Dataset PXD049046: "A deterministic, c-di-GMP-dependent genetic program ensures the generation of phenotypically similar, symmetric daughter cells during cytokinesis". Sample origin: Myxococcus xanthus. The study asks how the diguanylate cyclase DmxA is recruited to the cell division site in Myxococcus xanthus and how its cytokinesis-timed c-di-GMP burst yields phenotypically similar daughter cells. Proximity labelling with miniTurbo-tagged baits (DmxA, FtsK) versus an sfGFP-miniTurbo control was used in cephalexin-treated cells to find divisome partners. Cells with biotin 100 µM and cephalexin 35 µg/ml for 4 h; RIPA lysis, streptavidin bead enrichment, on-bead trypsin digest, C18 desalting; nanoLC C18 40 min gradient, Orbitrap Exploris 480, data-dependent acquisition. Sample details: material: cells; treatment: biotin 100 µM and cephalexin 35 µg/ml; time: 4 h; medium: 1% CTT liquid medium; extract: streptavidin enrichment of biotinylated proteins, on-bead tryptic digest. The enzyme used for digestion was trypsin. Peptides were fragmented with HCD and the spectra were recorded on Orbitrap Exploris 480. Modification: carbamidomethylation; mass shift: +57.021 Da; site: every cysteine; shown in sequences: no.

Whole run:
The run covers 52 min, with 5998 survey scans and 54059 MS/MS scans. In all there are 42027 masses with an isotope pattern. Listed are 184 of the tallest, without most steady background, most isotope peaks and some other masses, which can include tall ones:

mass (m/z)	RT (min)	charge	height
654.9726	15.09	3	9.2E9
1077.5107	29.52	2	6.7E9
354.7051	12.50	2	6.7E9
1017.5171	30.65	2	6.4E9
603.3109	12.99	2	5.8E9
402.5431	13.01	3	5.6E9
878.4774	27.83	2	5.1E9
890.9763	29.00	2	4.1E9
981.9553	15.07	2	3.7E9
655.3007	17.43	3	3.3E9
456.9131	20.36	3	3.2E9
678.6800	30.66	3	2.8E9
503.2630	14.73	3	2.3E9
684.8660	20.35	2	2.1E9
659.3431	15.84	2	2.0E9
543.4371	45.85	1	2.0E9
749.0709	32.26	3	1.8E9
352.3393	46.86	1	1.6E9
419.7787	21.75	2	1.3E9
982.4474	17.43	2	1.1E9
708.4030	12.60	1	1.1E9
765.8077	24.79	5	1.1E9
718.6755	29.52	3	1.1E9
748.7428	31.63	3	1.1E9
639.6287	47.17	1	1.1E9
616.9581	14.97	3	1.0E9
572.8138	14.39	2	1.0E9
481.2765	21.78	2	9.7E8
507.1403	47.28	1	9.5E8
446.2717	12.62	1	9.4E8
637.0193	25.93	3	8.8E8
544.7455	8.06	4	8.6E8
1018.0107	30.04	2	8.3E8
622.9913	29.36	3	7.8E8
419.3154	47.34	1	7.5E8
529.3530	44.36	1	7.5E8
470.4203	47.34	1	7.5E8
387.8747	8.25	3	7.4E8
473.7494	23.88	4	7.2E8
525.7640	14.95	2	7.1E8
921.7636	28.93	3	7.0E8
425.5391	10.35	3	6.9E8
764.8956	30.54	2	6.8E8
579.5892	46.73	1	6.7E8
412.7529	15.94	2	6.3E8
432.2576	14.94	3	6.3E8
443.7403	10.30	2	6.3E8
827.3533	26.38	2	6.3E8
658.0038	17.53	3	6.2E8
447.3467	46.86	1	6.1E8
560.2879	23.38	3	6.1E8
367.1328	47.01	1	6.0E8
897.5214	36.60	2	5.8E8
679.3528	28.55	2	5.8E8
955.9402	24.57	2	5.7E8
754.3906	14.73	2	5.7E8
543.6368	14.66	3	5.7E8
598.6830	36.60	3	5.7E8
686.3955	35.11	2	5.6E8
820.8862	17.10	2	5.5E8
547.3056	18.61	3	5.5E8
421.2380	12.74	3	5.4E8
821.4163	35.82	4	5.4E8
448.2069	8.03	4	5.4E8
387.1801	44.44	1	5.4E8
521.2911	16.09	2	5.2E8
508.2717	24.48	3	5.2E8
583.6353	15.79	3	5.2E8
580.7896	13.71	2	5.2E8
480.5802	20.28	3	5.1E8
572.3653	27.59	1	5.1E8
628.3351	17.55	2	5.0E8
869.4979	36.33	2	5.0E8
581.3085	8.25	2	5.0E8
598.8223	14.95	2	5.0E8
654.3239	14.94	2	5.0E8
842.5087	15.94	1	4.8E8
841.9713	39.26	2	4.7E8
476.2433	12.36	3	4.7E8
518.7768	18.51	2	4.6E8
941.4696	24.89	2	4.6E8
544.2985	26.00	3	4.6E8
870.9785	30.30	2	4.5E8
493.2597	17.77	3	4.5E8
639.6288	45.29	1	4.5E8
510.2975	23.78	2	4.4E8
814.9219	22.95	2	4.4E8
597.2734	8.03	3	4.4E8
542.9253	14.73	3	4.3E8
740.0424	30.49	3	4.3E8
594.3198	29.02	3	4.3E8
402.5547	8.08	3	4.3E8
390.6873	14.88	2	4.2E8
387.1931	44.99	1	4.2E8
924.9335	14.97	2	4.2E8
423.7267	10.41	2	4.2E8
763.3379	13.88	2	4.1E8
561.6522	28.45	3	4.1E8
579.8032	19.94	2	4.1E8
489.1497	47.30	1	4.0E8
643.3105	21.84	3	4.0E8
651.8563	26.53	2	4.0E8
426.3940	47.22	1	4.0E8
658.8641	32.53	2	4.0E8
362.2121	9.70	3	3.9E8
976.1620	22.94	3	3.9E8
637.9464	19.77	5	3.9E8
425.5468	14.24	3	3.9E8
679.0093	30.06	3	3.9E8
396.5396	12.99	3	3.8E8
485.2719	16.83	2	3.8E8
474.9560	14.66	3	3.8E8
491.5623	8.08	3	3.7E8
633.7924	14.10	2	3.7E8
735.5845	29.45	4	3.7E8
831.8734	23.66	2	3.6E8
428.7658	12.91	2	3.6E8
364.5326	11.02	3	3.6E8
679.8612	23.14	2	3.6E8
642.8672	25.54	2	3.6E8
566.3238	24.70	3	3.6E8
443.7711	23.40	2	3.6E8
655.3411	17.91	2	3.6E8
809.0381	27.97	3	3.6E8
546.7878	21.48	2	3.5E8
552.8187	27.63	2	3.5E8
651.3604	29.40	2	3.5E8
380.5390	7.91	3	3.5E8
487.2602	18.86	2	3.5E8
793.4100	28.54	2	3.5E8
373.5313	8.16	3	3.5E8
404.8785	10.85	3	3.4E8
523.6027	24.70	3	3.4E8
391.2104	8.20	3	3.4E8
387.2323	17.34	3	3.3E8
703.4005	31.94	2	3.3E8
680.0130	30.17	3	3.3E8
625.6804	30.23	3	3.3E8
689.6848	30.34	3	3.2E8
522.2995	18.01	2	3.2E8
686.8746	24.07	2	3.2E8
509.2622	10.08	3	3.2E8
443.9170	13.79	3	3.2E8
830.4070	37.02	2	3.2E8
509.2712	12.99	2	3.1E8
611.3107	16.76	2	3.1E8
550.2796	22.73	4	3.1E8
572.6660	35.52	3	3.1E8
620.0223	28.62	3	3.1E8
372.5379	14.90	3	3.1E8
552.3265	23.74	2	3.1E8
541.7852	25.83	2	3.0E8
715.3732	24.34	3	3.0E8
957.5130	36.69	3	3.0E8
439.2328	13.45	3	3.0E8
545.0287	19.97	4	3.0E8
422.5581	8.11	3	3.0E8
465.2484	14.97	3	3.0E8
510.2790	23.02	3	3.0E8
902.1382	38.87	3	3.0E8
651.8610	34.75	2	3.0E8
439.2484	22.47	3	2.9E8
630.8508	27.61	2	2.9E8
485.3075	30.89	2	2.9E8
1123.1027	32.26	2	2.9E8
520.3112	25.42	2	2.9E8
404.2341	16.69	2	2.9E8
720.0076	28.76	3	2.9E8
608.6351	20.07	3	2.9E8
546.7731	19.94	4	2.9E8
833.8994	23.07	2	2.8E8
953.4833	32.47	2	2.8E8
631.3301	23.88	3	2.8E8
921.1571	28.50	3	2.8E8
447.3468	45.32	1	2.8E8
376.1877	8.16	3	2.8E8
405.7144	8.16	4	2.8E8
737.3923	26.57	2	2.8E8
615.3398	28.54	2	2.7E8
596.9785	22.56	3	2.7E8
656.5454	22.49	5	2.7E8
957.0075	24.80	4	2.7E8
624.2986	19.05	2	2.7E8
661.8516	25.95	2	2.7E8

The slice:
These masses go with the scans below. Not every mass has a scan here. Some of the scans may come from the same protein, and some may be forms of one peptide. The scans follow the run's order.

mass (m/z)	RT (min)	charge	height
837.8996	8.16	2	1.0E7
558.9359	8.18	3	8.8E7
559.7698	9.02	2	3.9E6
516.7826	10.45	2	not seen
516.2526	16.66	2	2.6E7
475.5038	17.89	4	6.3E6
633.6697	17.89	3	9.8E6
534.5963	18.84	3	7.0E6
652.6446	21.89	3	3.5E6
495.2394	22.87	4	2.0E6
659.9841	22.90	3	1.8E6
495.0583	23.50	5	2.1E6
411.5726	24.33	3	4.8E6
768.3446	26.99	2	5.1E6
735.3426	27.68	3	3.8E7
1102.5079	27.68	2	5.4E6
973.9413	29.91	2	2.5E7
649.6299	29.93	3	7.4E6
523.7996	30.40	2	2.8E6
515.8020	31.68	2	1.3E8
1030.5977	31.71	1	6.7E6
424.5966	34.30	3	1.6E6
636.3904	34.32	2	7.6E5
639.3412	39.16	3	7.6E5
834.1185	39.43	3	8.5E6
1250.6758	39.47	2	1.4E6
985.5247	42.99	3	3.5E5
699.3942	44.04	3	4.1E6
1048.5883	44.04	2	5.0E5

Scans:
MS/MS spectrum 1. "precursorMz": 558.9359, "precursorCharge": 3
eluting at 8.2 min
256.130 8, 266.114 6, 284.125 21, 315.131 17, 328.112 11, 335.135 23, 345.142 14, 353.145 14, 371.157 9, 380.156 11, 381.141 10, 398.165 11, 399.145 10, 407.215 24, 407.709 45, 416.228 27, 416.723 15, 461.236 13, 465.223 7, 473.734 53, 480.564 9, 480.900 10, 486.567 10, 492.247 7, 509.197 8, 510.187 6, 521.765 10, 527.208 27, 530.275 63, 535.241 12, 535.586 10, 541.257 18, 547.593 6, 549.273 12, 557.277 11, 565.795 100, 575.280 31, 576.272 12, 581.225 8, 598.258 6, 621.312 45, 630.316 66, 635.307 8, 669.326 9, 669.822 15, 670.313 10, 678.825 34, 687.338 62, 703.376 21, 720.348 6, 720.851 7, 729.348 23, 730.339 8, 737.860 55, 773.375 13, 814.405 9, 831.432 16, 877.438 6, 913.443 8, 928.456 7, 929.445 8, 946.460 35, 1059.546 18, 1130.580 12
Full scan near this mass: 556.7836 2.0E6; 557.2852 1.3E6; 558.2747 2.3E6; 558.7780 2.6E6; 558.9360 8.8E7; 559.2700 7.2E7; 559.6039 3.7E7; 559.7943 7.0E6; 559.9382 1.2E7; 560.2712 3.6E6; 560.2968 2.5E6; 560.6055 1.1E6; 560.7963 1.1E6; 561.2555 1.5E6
Best candidate: EATNEALDQKNNEAK
Estimated confidence: 99%
Lower-ranked matches: n/a
Ions assigned: 461.236 y4, 575.280 y5, 703.376 y6, 831.432 y7, 946.460 y8, 473.734 y8^2, 1059.546 y9, 530.275 y9^2, 1130.580 y10, 565.795 y10^2, 630.316 y11^2, 687.338 y12^2, 737.860 y13^2, 492.247 y13^3, 773.375 y14^2, 729.348 b7, 814.405 y7-17, 407.215 y7-18^2, 407.709 y7-17^2, 928.456 y8-18, 465.223 y8-17^2, 521.765 y9-17^2, 621.312 y11-18^2, 678.825 y12-17^2, 284.125 b3-18, 398.165 b4-18, 527.208 b5-18, 315.131 int NEA, 345.142 int TNE

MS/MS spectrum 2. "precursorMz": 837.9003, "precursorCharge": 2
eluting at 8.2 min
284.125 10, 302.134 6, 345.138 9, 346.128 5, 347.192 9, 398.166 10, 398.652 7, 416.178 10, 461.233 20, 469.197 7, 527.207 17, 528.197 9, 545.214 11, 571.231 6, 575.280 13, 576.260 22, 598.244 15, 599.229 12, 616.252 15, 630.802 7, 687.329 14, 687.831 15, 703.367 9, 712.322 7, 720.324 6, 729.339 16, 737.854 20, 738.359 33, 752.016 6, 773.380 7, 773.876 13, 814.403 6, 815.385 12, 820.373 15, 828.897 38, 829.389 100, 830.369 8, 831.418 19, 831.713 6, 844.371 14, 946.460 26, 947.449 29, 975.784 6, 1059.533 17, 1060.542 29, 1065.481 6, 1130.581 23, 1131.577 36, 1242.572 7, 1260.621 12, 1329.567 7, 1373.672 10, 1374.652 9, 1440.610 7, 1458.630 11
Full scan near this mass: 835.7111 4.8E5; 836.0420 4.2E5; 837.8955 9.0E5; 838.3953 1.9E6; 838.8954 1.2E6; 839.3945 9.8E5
Same neutral mass as scan 1, in a different charge state and at about the same time. The peaks in common include that scan's y6, y7, y8, y9, y10, y12^2, y13^2 and y14^2.
Best candidate: EATNEALDQKNNEAK
Estimated confidence: 99%
Lower-ranked matches: n/a
Ions assigned: 347.192 y3, 461.233 y4, 575.280 y5, 703.367 y6, 831.418 y7, 946.460 y8, 1059.533 y9, 1130.581 y10, 1373.672 y12, 687.329 y12^2, 737.854 y13^2, 773.380 y14^2, 302.134 b3, 416.178 b4, 545.214 b5, 616.252 b6, 729.339 b7, 844.371 b8, 814.403 y7-17, 1242.572 y11-17, 284.125 b3-18, 398.166 b4-18, 527.207 b5-18, 528.197 b5-17, 598.244 b6-18, 599.229 b6-17, 712.322 b7-17, 1440.610 b13-17, 720.324 b13-18^2, 828.897 p-18^2, 829.389 p-17^2, 345.138 int TNE, 687.831 y12^2 iso1, 738.359 y13^2 iso1, 773.876 y14^2 iso1

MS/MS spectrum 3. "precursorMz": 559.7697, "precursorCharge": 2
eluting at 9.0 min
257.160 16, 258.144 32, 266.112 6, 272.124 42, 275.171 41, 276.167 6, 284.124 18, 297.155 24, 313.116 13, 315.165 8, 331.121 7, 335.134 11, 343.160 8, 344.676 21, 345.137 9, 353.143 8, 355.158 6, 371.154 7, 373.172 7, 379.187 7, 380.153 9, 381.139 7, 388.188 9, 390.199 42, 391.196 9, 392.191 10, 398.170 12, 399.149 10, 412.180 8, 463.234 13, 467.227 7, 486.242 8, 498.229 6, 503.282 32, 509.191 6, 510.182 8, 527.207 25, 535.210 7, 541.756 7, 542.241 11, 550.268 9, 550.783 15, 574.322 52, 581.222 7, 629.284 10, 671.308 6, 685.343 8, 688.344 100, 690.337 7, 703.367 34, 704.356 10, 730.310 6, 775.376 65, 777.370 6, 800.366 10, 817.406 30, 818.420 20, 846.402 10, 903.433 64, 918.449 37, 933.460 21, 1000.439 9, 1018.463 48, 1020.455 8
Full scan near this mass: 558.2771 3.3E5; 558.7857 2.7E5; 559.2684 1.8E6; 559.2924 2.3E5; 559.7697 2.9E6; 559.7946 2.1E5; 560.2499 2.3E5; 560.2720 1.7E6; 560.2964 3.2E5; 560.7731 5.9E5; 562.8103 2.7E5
Relative to scan 1, this peptide measures about 556.26 Da lighter. Shifted by that mass: that scan's y7 to 275.171 (y2 here), y8 to 390.199 (y3 here), y9 to 503.282 (y4 here), y10 to 574.322 (y5 here).
Best candidate: EATNEALDQK
Estimated confidence: 99%
Lower-ranked matches: n/a
Ions assigned: 275.171 y2, 390.199 y3, 503.282 y4, 574.322 y5, 703.367 y6, 817.406 y7, 918.449 y8, 257.160 y2-18, 258.144 y2-17, 373.172 y3-17, 685.343 y6-18, 486.242 y9-18^2, 284.124 b3-18, 398.170 b4-18, 399.149 b4-17, 527.207 b5-18
Probably co-isolated: VDGASPQANMK [z=2] - 272.124 b3, 343.160 b4, 463.234 y4, 688.344 y6, 775.376 y7, 903.433 y9, 1018.463 y10

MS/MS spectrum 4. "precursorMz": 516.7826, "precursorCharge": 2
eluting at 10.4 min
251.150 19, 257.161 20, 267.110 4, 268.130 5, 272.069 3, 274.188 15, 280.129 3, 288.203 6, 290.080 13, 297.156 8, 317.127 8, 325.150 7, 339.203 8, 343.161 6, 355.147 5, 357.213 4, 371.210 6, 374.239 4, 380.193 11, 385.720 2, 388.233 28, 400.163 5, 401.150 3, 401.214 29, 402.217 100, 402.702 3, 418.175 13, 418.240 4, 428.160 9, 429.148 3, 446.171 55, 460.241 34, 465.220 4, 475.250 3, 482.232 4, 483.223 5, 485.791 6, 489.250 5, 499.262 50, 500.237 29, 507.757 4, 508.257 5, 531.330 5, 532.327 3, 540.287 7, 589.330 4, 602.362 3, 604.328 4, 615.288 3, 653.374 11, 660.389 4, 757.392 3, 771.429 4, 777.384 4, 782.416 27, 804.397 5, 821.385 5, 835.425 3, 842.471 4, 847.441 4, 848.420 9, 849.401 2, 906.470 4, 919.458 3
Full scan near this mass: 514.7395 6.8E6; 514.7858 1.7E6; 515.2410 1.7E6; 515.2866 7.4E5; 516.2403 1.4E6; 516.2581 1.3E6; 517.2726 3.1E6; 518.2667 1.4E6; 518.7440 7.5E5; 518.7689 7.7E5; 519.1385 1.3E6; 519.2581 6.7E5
Best candidate: IHEIHEVR
Estimated confidence: 99%
Lower-ranked matches: n/a
Ions assigned: 274.188 y2, 540.287 y4, 653.374 y5, 782.416 y6, 460.241 y7^2, 251.150 b2, 380.193 b3, 257.161 y2-17

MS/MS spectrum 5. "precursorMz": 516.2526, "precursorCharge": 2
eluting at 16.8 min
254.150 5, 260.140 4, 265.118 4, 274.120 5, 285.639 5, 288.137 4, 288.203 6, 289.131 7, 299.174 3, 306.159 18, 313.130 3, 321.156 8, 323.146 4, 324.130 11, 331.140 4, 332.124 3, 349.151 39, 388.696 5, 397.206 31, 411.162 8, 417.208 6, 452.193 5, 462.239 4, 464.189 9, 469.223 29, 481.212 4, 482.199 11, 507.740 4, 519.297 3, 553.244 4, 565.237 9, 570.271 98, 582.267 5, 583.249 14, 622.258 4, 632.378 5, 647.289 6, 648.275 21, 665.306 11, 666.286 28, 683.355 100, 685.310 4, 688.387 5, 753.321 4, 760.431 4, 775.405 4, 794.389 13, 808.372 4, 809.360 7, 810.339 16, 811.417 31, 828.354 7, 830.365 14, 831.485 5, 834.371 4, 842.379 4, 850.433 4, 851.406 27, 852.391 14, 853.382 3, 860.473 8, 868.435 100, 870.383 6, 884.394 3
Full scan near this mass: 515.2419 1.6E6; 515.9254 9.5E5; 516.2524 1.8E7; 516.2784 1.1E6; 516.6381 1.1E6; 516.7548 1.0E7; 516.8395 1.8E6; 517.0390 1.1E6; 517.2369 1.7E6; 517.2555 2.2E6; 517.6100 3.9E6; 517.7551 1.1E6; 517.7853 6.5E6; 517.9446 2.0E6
Best candidate: YGQLTYMR
Estimated confidence: 99%
Lower-ranked matches: n/a
Ions assigned: 306.159 y2, 469.223 y3, 570.271 y4, 285.639 y4^2, 683.355 y5, 811.417 y6, 868.435 y7, 349.151 b3, 462.239 b4, 289.131 y2-17, 452.193 y3-17, 553.244 y4-17, 794.389 y6-17, 397.206 y6-18^2, 851.406 y7-17, 331.140 b3-18, 332.124 b3-17, 321.156 a3, 507.740 p-17^2, 265.118 int TY, 299.174 int GQL

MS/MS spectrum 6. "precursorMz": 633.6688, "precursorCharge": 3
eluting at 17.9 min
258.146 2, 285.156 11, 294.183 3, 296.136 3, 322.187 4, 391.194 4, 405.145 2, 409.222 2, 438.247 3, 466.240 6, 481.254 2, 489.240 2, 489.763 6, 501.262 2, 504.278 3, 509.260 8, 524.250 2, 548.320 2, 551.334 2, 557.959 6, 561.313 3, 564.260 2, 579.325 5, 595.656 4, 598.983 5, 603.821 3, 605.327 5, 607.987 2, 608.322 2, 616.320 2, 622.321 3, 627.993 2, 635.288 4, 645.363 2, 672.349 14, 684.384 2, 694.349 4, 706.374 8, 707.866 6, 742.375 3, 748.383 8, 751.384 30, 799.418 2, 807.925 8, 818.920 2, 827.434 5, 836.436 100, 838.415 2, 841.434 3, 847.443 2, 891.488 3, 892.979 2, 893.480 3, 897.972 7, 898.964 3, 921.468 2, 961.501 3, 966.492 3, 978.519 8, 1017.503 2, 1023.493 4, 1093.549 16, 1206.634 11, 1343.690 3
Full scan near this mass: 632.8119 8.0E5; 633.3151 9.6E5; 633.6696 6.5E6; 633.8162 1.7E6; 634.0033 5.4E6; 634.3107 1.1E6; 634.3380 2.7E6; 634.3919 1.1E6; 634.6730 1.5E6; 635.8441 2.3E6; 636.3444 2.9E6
Best candidate: NIGISAHIDSGKTTLSER
Estimated confidence: 99%
Lower-ranked matches: n/a
Ions assigned: 391.194 y3, 504.278 y4, 605.327 y5, 706.374 y6, 891.488 y8, 978.519 y9, 489.763 y9^2, 1093.549 y10, 1206.634 y11, 603.821 y11^2, 1343.690 y12, 672.349 y12^2, 707.866 y13^2, 751.384 y14^2, 807.925 y15^2, 836.436 y16^2, 557.959 y16^3, 892.979 y17^2, 595.656 y17^3, 285.156 b3, 409.222 y7-17^2, 961.501 y9-17, 481.254 y9-17^2, 742.375 y14-18^2, 799.418 y15-17^2, 827.434 y16-18^2, 627.993 p-17^3, 258.146 int GIS, 296.136 int SAH, 322.187 int AHI, 893.480 y17^2 iso1

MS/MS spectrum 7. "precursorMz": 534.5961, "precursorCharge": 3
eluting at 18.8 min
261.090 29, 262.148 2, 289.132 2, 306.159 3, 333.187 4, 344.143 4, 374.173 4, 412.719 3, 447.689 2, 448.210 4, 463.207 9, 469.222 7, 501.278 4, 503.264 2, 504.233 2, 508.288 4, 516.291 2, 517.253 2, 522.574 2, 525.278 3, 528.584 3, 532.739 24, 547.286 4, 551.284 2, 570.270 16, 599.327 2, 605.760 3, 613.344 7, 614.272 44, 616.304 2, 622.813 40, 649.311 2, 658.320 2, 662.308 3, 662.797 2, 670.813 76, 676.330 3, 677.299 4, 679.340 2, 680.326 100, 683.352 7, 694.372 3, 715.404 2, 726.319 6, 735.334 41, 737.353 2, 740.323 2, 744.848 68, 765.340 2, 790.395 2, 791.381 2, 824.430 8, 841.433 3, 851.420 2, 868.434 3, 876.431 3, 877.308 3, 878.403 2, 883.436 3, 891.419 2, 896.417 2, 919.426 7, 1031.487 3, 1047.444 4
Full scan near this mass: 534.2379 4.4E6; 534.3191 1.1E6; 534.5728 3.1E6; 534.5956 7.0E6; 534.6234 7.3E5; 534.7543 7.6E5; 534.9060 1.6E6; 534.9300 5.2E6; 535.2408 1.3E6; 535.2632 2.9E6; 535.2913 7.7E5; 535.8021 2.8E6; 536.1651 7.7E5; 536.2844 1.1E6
Against scan 5, this peptide measures about 570.28 Da heavier. Recurring here: that scan's y2, y3, y4, y5 and y7. Moved by the same mass: scan 5's b3 to 919.426 (b8 here).
Best candidate: LEDGRYGQLTYMR
Estimated confidence: 99%
Lower-ranked matches: n/a
Ions assigned: 306.159 y2, 469.222 y3, 570.270 y4, 683.352 y5, 868.434 y7, 1031.487 y8, 622.813 y10^2, 680.326 y11^2, 744.848 y12^2, 919.426 b8, 289.132 y2-17
Probably co-isolated: QSPEHFSLEVDGTR [z=3] - 333.187 y3, 547.286 y5, 676.330 y6, 726.319 b6

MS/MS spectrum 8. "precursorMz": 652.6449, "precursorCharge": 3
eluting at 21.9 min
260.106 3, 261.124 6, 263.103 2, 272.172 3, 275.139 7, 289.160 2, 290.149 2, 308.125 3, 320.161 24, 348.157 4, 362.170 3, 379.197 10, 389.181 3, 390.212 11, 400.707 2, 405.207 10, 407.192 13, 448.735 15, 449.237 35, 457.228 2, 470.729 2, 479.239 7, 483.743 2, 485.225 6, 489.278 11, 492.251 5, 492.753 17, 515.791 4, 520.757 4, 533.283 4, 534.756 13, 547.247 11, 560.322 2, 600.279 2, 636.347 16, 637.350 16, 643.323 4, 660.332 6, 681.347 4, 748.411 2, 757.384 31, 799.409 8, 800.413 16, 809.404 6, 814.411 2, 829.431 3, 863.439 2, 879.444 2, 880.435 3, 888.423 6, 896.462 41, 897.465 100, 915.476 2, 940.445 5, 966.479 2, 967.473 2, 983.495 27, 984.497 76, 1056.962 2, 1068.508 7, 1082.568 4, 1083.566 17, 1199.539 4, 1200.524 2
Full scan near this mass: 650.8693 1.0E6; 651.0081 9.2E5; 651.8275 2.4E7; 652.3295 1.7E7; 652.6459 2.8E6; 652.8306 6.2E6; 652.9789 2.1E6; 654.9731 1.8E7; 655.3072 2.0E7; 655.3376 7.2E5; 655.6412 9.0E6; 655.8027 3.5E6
Best candidate: LN[Ammonia-loss]HHPVQMQMPIGAEDR
Estimated confidence: 70%
Lower-ranked matches: n/a
Ions assigned: 290.149 y2, 547.247 y5, 660.332 y6, 757.384 y7, 379.197 y7^2, 888.423 y8, 485.225 b4, 681.347 b6, 809.404 b7, 405.207 b7^2, 940.445 b8, 470.729 b8^2, 1068.508 b9, 534.756 b9^2, 1199.539 b10, 600.279 b10^2, 457.228 a4

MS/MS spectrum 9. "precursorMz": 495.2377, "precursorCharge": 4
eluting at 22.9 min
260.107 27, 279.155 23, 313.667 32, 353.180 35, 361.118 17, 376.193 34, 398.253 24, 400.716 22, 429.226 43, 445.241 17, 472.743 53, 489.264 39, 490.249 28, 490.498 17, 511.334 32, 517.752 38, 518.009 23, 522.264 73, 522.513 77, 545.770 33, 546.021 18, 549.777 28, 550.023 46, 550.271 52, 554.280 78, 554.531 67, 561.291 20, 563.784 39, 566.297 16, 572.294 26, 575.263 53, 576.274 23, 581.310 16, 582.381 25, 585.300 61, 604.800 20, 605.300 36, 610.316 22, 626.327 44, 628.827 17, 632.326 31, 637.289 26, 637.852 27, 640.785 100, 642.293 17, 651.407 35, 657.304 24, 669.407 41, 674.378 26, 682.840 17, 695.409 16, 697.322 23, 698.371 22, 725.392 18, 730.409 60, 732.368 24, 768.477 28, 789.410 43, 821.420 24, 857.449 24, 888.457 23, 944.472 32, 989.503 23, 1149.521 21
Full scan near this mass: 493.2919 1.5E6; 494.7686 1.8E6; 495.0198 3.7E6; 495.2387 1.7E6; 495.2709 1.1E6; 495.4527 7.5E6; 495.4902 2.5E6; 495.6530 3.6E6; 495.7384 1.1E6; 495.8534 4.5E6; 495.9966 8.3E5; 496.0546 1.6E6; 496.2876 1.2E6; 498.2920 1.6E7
Best candidate: GKDGVGAIMDNMDLEREK
Estimated confidence: 90%
Lower-ranked matches: n/a
Ions assigned: 561.291 y4, 674.378 y5, 789.410 y6, 517.752 y8^2, 1149.521 y9, 575.263 y9^2, 640.785 y10^2, 697.322 y11^2, 585.300 b7, 698.371 b8
Probably co-isolated: RGLALASVYTSGGPDDLKR [z=4] - 398.253 b4, 511.334 b5, 669.407 b7, 768.477 b8, 857.449 y8

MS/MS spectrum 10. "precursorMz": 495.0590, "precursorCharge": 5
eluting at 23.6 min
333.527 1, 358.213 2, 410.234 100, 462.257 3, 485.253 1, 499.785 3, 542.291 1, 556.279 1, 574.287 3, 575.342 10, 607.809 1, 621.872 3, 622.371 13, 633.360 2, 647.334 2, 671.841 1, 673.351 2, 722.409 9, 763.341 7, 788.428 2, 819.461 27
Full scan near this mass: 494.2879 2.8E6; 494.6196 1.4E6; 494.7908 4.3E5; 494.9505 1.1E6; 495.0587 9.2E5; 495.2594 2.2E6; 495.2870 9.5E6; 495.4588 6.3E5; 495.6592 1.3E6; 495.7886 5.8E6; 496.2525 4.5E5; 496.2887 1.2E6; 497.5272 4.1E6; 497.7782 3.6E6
Best candidate: EKLNHHPVQMQMPIGAEDRLK
Estimated confidence: 90%
Lower-ranked matches: n/a
Ions assigned: 788.428 y7, 499.785 y9^2, 333.527 y9^3, 542.291 b9^2, 607.809 b10^2, 671.841 b11^2

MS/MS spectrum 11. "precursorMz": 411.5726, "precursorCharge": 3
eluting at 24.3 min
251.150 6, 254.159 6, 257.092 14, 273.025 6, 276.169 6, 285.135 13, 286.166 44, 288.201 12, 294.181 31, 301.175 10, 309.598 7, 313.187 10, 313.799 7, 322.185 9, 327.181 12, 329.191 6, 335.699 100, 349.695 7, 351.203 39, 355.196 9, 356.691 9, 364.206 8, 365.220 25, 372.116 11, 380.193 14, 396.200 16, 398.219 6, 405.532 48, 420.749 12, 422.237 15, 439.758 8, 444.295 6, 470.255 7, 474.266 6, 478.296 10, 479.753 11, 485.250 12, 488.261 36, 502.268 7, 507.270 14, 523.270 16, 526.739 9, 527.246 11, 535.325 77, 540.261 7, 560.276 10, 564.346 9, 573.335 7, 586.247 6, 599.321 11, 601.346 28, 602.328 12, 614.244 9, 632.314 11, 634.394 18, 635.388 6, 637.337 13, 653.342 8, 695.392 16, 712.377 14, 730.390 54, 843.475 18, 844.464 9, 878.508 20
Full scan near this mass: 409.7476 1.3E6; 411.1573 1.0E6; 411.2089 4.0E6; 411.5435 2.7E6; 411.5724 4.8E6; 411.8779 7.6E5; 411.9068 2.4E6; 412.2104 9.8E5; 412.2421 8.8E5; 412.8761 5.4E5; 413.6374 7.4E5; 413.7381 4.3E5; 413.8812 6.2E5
Best candidate: PEKPFVGLAFK
Estimated confidence: 99%
Lower-ranked matches: n/a
Ions assigned: 294.181 y2, 365.220 y3, 478.296 y4, 535.325 y5, 634.394 y6, 878.508 y8, 439.758 y8^2, 355.196 b3, 599.321 b5, 349.695 b6^2, 276.169 y2-18, 502.268 int EKPF

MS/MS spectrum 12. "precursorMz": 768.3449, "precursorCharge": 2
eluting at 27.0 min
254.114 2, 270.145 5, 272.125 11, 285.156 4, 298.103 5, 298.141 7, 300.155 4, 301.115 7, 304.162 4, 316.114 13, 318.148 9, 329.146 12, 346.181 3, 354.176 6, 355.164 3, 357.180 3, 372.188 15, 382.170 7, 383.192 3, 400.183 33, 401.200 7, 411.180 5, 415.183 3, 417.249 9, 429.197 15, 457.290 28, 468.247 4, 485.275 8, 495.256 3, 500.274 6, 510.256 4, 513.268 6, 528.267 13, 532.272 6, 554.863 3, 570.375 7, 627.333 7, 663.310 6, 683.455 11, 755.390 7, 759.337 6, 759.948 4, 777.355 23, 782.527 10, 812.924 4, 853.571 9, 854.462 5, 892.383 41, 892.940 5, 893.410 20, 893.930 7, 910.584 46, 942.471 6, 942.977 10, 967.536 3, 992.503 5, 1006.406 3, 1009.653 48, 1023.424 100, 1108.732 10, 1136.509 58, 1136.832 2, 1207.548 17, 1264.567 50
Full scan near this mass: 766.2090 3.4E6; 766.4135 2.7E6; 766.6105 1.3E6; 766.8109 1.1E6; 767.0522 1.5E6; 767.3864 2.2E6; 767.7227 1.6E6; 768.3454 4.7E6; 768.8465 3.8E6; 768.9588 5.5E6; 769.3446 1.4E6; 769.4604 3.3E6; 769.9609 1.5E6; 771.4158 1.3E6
Best candidate: DGVGAIMDNMDLER
Estimated confidence: 99%
Lower-ranked matches: n/a
Ions assigned: 304.162 y2, 417.249 y3, 532.272 y4, 663.310 y5, 777.355 y6, 892.383 y7, 1023.424 y8, 1136.509 y9, 1207.548 y10, 1264.567 y11, 272.125 b3, 329.146 b4, 400.183 b5, 513.268 b6, 759.337 b8, 1006.406 y8-17, 254.114 b3-18, 382.170 b5-18, 495.256 b6-18, 372.188 a5, 485.275 a6, 285.156 int GVGA
Probably co-isolated: EADLVVGAVLIPGRK [z=2] - 316.114 b3, 429.197 b4, 457.290 y4, 528.267 b5, 570.375 y5, 627.333 b6, 683.455 y6, 755.390 b8, 782.527 y7, 854.462 b9, 910.584 y9, 1009.653 y10

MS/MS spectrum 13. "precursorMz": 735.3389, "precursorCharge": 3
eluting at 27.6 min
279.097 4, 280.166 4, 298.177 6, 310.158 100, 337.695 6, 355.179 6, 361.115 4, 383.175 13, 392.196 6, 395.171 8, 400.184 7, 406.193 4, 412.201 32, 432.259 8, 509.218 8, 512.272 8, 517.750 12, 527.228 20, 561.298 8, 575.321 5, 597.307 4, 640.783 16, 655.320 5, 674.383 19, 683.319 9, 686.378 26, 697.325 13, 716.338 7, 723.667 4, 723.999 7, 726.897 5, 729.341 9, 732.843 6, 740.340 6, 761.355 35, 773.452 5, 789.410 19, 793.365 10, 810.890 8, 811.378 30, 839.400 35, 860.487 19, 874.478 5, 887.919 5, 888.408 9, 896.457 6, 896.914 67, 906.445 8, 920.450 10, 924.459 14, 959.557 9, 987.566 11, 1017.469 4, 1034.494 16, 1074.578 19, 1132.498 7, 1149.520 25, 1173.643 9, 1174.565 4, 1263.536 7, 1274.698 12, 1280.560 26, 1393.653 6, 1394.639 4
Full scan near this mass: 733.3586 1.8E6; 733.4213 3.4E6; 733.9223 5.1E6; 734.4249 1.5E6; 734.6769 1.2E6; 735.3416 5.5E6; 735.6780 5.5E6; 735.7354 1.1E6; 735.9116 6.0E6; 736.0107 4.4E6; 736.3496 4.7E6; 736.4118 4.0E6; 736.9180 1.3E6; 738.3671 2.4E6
Compared with scan 9, this peptide measures about 226.07 Da heavier. Recurring here: that scan's y4, y5, y6, y8^2, y9, y10^2 and y11^2. Shifted by that mass: that scan's b7 to 811.378, b8 to 924.459.
Best candidate: GK[Biotin]DGVGAIMDNMDLEREK
Estimated confidence: 85%
Lower-ranked matches: n/a
Ions assigned: 432.259 y3, 561.298 y4, 674.383 y5, 337.695 y5^2, 789.410 y6, 920.450 y7, 1034.494 y8, 517.750 y8^2, 1149.520 y9, 1280.560 y10, 640.783 y10^2, 1393.653 y11, 697.325 y11^2, 732.843 y12^2, 761.355 y13^2, 810.890 y14^2, 839.400 y15^2, 896.914 y16^2, 716.338 y17^3, 412.201 b2, 527.228 b3, 683.319 b5, 740.340 b6, 811.378 b7, 406.193 b7^2, 924.459 b8, 1017.469 y8-17, 1132.498 y9-17, 1263.536 y10-17, 888.408 y16-17^2, 395.171 b2-17, 509.218 b3-18, 793.365 b7-18, 906.445 b8-18, 655.320 a5, 729.341 p-18^3, 361.115 int MDN

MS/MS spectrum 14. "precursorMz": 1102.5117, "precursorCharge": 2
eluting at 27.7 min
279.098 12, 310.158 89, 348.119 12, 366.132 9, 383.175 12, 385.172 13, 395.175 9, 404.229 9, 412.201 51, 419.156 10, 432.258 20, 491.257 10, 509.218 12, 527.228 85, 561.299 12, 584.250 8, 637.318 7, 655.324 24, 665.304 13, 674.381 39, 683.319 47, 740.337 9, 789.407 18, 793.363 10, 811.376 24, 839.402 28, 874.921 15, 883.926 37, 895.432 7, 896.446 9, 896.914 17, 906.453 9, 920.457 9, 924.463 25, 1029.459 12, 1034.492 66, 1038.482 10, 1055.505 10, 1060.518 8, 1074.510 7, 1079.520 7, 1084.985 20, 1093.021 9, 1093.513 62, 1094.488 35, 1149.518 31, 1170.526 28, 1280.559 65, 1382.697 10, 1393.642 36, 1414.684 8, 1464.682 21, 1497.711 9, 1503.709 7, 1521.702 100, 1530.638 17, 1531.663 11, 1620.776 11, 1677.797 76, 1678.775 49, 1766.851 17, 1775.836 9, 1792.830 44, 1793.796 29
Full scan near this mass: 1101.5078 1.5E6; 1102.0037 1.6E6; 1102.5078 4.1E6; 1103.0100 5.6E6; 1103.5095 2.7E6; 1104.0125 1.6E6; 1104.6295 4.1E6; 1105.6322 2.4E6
The same neutral mass as scan 13, at another charge and at about the same time. Shared peaks include that scan's y6, y7, y8, y9, y10, y11, y15^2 and y16^2.
Best candidate: GK[Biotin]DGVGAIMDNMDLEREK
Estimated confidence: 85%
Lower-ranked matches: n/a
Ions assigned: 432.258 y3, 561.299 y4, 674.381 y5, 789.407 y6, 920.457 y7, 1034.492 y8, 1149.518 y9, 1280.559 y10, 1393.642 y11, 1464.682 y12, 1521.702 y13, 1620.776 y14, 1677.797 y15, 839.402 y15^2, 1792.830 y16, 896.914 y16^2, 412.201 b2, 527.228 b3, 584.250 b4, 683.319 b5, 740.337 b6, 811.376 b7, 924.463 b8, 1055.505 b9, 1170.526 b10, 1530.638 b13, 1029.459 b17^2, 1503.709 y13-18, 395.175 b2-17, 509.218 b3-18, 665.304 b5-18, 793.363 b7-18, 906.453 b8-18, 1038.482 b9-17, 655.324 a5, 1093.513 p-18^2

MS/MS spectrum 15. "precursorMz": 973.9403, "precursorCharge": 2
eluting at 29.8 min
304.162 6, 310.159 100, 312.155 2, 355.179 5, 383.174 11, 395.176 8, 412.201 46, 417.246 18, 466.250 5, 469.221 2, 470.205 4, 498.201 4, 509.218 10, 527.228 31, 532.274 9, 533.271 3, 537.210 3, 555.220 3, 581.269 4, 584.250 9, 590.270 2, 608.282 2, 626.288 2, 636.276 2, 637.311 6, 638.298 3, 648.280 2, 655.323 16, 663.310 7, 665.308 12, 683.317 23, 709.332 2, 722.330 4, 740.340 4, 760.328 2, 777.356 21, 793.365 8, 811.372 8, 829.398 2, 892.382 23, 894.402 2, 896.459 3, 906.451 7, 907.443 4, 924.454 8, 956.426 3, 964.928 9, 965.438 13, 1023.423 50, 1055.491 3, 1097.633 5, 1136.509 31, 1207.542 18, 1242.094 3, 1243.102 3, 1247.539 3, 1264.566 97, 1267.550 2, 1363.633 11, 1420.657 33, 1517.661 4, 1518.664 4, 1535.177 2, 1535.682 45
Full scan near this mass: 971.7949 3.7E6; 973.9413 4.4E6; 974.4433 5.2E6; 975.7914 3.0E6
Compared with scan 13, the neutral mass is about 257.13 Da lighter. The peaks in common include scan 13's b2, b3, b5, b6, b7 and b8. Moved by the same mass: that scan's y4 to 304.162 (y2 here), y5 to 417.246 (y3 here), y6 to 532.274 (y4 here), y7 to 663.310 (y5 here), y8 to 777.356 (y6 here).
Best candidate: GK[Biotin]DGVGAIMDNMDLER
Estimated confidence: 90%
Lower-ranked matches: n/a
Ions assigned: 304.162 y2, 417.246 y3, 532.274 y4, 663.310 y5, 777.356 y6, 892.382 y7, 1023.423 y8, 1136.509 y9, 1207.542 y10, 1264.566 y11, 1363.633 y12, 1420.657 y13, 1535.682 y14, 412.201 b2, 527.228 b3, 584.250 b4, 683.317 b5, 740.340 b6, 811.372 b7, 924.454 b8, 760.328 y6-17, 1247.539 y11-17, 1517.661 y14-18, 1518.664 y14-17, 395.176 b2-17, 509.218 b3-18, 665.308 b5-18, 722.330 b6-18, 793.365 b7-18, 906.451 b8-18, 907.443 b8-17, 1267.550 b11-17, 655.323 a5, 964.928 p-18^2, 965.438 p-17^2, 470.205 int K[Biotin]D

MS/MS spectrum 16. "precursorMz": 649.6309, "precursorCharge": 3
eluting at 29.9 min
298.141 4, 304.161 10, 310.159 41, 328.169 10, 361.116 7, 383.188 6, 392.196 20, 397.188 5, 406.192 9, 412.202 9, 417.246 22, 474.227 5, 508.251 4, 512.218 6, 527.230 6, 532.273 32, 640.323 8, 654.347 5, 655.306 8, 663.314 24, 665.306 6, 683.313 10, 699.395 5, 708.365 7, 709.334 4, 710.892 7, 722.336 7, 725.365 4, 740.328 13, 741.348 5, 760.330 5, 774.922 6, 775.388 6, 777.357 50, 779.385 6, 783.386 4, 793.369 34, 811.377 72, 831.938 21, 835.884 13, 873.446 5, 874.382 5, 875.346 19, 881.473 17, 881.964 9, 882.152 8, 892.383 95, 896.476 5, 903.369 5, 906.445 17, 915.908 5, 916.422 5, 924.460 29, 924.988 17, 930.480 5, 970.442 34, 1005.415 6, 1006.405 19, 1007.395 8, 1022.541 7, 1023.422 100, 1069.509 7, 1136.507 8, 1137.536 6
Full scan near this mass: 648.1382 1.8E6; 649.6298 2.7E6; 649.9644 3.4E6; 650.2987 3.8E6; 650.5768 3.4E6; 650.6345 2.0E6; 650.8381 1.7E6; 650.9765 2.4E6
The same neutral mass as scan 15, in a different charge state and at about the same time. The peaks in common include scan 15's y2, y3, y4, y5, y6, y7, y8 and y9.
Best candidate: GK[Biotin]DGVGAIMDNMDLER
Estimated confidence: 90%
Lower-ranked matches: n/a
Ions assigned: 304.161 y2, 417.246 y3, 532.273 y4, 663.314 y5, 777.357 y6, 892.383 y7, 1023.422 y8, 512.218 y8^2, 1136.507 y9, 474.227 y13^3, 412.202 b2, 527.230 b3, 683.313 b5, 811.377 b7, 406.192 b7^2, 924.460 b8, 760.330 y6-17, 1005.415 y8-18, 1006.405 y8-17, 665.306 b5-18, 722.336 b6-18, 793.369 b7-18, 397.188 b7-18^2, 906.445 b8-18, 783.386 a7, 361.116 int MDN

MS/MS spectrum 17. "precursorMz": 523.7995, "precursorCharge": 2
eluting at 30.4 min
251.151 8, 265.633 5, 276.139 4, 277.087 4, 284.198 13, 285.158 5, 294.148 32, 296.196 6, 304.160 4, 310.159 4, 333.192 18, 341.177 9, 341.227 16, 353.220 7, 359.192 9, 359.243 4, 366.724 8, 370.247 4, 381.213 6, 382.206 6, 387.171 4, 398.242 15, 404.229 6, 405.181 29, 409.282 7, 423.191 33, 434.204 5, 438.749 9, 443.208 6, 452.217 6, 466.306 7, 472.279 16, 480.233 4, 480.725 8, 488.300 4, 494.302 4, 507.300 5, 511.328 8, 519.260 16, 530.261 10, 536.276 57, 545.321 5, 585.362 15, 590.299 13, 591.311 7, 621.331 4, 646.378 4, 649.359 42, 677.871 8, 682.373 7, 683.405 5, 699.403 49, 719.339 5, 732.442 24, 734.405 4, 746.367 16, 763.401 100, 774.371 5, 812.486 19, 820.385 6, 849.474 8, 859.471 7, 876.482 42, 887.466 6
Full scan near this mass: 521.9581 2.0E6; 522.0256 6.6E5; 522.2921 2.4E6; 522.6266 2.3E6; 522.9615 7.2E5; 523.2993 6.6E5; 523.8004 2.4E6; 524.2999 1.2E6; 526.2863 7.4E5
Best candidate: GLINLIEM[Oxidation]K
Estimated confidence: 99%
Lower-ranked matches: n/a
Ions assigned: 294.148 y2, 423.191 y3, 536.276 y4, 649.359 y5, 763.401 y6, 382.206 y6^2, 876.482 y7, 438.749 y7^2, 284.198 b3, 398.242 b4, 511.328 b5, 276.139 y2-18, 359.192 y3-64, 405.181 y3-18, 472.279 y4-64, 585.362 y5-64, 699.403 y6-64, 746.367 y6-17, 812.486 y7-64, 859.471 y7-17, 381.213 b4-17, 494.302 b5-17, 370.247 a4, 277.087 int EM[Oxidation]

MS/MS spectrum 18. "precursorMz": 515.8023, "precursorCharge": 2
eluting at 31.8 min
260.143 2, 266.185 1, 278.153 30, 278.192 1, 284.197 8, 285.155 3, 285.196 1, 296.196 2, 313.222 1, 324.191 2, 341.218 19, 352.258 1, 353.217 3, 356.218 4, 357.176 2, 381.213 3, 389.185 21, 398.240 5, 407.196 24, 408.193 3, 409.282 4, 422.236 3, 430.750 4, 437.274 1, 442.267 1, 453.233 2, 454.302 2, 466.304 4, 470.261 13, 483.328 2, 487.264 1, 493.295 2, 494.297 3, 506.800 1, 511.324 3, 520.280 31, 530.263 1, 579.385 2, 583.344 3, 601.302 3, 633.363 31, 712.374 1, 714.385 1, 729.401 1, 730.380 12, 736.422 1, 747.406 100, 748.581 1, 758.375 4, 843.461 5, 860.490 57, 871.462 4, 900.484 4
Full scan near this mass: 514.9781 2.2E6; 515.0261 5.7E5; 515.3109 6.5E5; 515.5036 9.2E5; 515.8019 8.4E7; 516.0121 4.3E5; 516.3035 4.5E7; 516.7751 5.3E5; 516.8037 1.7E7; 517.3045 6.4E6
Compared with scan 17, the neutral mass is about 15.99 Da lighter. Recurring here: scan 17's b3, b4 and b5. Shifted by that mass: that scan's y2 to 278.153, y3 to 407.196, y4 to 520.280, y5 to 633.363, y6 to 747.406.
Best candidate: GLINLIEMK
Estimated confidence: 99%
Lower-ranked matches: n/a
Ions assigned: 278.153 y2, 407.196 y3, 520.280 y4, 633.363 y5, 747.406 y6, 860.490 y7, 430.750 y7^2, 284.197 b3, 398.240 b4, 511.324 b5, 260.143 y2-18, 389.185 y3-18, 729.401 y6-18, 730.380 y6-17, 843.461 y7-17, 422.236 y7-17^2, 266.185 b3-18, 381.213 b4-17, 494.297 b5-17, 736.422 b7-17, 483.328 a5, 506.800 p-18^2, 341.218 int LIN, 356.218 int LIE, 454.302 int LINL, 470.261 int NLIE

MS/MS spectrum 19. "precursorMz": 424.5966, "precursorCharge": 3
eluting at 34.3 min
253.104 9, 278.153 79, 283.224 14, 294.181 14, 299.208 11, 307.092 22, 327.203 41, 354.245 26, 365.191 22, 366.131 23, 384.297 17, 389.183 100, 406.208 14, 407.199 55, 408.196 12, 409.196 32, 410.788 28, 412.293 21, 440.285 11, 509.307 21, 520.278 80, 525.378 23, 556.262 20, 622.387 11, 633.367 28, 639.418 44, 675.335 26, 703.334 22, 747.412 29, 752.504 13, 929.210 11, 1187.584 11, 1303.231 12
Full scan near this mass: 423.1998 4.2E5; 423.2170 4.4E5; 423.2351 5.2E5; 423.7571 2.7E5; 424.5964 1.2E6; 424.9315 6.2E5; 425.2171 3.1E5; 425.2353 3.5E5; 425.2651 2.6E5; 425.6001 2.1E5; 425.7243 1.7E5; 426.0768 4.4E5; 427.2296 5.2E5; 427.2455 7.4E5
Against scan 18, this peptide measures about 241.18 Da heavier. Shared peaks include that scan's y2, y3, y4, y5 and y6. Moved by the same mass: scan 18's b3 to 525.378 (b5 here), b4 to 639.418 (b6 here), b5 to 752.504 (b7 here).
Best candidate: LKGLINLIEMK
Estimated confidence: 99%
Lower-ranked matches: n/a
Ions assigned: 278.153 y2, 407.199 y3, 520.278 y4, 633.367 y5, 747.412 y6, 299.208 b3, 412.293 b4, 525.378 b5, 639.418 b6, 752.504 b7, 389.183 y3-18, 622.387 b6-17, 384.297 a4

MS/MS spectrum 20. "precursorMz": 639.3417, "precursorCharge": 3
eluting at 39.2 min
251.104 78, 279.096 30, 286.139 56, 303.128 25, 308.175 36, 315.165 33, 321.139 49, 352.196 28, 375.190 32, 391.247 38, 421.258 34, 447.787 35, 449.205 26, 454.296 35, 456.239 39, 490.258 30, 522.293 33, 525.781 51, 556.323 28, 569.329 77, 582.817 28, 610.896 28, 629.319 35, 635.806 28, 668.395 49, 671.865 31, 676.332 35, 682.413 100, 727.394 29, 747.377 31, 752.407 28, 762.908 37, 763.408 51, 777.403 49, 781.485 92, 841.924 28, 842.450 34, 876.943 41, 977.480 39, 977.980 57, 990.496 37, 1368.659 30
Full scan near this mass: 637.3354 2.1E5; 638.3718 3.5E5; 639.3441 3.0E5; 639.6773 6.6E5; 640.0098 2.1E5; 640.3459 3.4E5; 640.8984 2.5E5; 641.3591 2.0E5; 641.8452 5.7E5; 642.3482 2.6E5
Best candidate: VLDGAILVLCSVAGVQSQS
Estimated confidence: 90%
Lower-ranked matches: n/a
Ions assigned: 321.139 y3, 449.205 y4, 676.332 y7, 456.239 b5, 569.329 b6, 682.413 b7, 781.485 b8, 303.128 y3-18, 286.139 int LDG, 315.165 int VQS

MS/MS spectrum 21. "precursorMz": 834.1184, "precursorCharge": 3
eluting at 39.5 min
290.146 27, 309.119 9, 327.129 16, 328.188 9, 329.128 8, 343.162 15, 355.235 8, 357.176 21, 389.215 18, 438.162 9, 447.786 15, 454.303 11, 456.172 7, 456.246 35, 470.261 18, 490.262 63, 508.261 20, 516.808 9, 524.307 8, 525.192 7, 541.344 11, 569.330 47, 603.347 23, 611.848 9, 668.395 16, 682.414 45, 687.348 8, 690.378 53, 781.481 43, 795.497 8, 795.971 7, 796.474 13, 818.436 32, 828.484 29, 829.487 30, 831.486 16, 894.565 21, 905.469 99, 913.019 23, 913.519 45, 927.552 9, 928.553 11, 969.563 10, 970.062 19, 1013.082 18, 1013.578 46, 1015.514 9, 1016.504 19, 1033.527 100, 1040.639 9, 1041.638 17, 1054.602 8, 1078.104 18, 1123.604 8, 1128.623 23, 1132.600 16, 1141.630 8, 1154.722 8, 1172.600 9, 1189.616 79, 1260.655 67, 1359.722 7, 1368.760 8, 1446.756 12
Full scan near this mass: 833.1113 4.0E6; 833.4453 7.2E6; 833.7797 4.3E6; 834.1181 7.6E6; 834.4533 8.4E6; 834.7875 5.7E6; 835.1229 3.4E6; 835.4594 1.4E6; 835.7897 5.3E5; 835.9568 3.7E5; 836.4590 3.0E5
Compared with scan 20, this peptide measures about 584.33 Da heavier. The peaks in common include that scan's b5, b6, b7 and b8. Shifted by that mass: that scan's y3 to 905.469 (y8 here), y4 to 1033.527 (y9 here), y7 to 1260.655 (y12 here).
Best candidate: VLDGAILVLCSVAGVQSQSITVDR
Estimated confidence: 99%
Lower-ranked matches: n/a
Ions assigned: 290.146 y2, 389.215 y3, 490.262 y4, 603.347 y5, 690.378 y6, 818.436 y7, 905.469 y8, 1033.527 y9, 1132.600 y10, 1189.616 y11, 1260.655 y12, 1359.722 y13, 1446.756 y14, 328.188 b3, 456.246 b5, 569.330 b6, 682.414 b7, 781.481 b8, 894.565 b9, 1054.602 b10, 1141.630 b11, 1368.760 b14, 1015.514 y9-18, 1016.504 y9-17, 508.261 y9-18^2, 1172.600 y11-17, 355.235 int GAIL, 357.176 int LDGA

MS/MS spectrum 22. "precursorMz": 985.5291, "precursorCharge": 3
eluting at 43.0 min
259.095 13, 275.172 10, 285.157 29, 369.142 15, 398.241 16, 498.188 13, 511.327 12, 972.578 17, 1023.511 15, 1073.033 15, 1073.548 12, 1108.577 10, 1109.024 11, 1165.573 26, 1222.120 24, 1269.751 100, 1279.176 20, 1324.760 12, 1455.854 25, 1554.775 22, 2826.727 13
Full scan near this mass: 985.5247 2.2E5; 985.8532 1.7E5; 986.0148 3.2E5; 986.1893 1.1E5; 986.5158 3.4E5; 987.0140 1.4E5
Best candidate: GVQLLLNAVCAFLPNPKEATNEALDQK at M+1
Estimated confidence: 90%
Lower-ranked matches: n/a
Ions assigned: 275.172 y2, 1554.775 y14, 1023.511 y18^2, 1073.033 y19^2, 1165.573 y21^2, 1222.120 y22^2, 285.157 b3, 398.241 b4, 511.327 b5

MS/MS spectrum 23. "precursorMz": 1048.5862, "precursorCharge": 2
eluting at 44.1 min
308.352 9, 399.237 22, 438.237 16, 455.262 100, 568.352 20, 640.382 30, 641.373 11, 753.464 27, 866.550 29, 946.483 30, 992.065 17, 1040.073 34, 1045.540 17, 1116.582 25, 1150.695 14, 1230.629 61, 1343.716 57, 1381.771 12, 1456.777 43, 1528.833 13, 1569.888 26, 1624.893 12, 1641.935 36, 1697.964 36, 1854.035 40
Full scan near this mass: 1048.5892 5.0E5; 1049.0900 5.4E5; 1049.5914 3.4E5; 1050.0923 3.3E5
Best candidate: NKGVQLLLNAVCAFLPNPK
Estimated confidence: 99%
Lower-ranked matches: n/a
Ions assigned: 455.262 y4, 568.352 y5, 946.483 y8, 1045.540 y9, 1116.582 y10, 1230.629 y11, 1343.716 y12, 1456.777 y13, 1569.888 y14, 1697.964 y15, 1854.035 y17, 399.237 b4, 640.382 b6, 753.464 b7, 866.550 b8, 1150.695 b11, 1381.771 b13, 1528.833 b14, 1641.935 b15, 438.237 y4-17, 1624.893 b15-17, 1040.073 p-17^2

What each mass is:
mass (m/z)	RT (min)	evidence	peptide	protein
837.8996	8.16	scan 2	EATNEALDQKNNEAK	fusA1
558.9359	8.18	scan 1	EATNEALDQKNNEAK	fusA1
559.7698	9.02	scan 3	EATNEALDQK	fusA1
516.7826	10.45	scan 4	IHEIHEVR	fusA1
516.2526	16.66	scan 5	YGQLTYMR	fusA1
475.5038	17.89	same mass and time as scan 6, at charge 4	NIGISAHIDSGKTTLSER	fusA1
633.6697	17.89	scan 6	NIGISAHIDSGKTTLSER	fusA1
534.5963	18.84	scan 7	LEDGRYGQLTYMR	fusA1
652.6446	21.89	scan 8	LN[Ammonia-loss]HHPVQMQMPIGAEDR (uncertain)	fusA1, if the peptide is right
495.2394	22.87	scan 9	GKDGVGAIMDNMDLEREK	fusA1
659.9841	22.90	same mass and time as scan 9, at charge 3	GKDGVGAIMDNMDLEREK	fusA1
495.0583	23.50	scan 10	EKLNHHPVQMQMPIGAEDRLK	fusA1
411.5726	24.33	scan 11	PEKPFVGLAFK	fusA1
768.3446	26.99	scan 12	DGVGAIMDNMDLER	fusA1
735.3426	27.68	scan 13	GK[Biotin]DGVGAIMDNMDLEREK	fusA1
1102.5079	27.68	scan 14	GK[Biotin]DGVGAIMDNMDLEREK	fusA1
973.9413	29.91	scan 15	GK[Biotin]DGVGAIMDNMDLER	fusA1
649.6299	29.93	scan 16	GK[Biotin]DGVGAIMDNMDLER	fusA1
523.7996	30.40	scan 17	GLINLIEM[Oxidation]K	fusA1
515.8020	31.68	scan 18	GLINLIEMK	fusA1
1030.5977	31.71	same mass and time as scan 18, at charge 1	GLINLIEMK	fusA1
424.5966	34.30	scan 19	LKGLINLIEMK	fusA1
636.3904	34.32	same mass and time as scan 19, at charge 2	LKGLINLIEMK	fusA1
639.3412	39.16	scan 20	VLDGAILVLCSVAGVQSQS	fusA1
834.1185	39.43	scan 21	VLDGAILVLCSVAGVQSQSITVDR	fusA1
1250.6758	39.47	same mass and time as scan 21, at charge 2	VLDGAILVLCSVAGVQSQSITVDR	fusA1
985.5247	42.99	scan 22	GVQLLLNAVCAFLPNPKEATNEALDQK at M+1	fusA1
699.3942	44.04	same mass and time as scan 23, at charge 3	NKGVQLLLNAVCAFLPNPK	fusA1
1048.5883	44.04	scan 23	NKGVQLLLNAVCAFLPNPK	fusA1

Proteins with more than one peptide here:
- Scans 1, 2, 3, 4, 5, 6, 7, 9, 10, 11, 12, 13, 14, 15, 16, 17, 18, 19, 20, 21, 22 and 23: 17 peptides of Elongation factor G 1 (fusA1, Q1D9P5). These scans cover residues 12-29, 37-62, 101-124, 156-185, 267-300 and 307-330 of its 704 residues. Scan 8 may belong here too.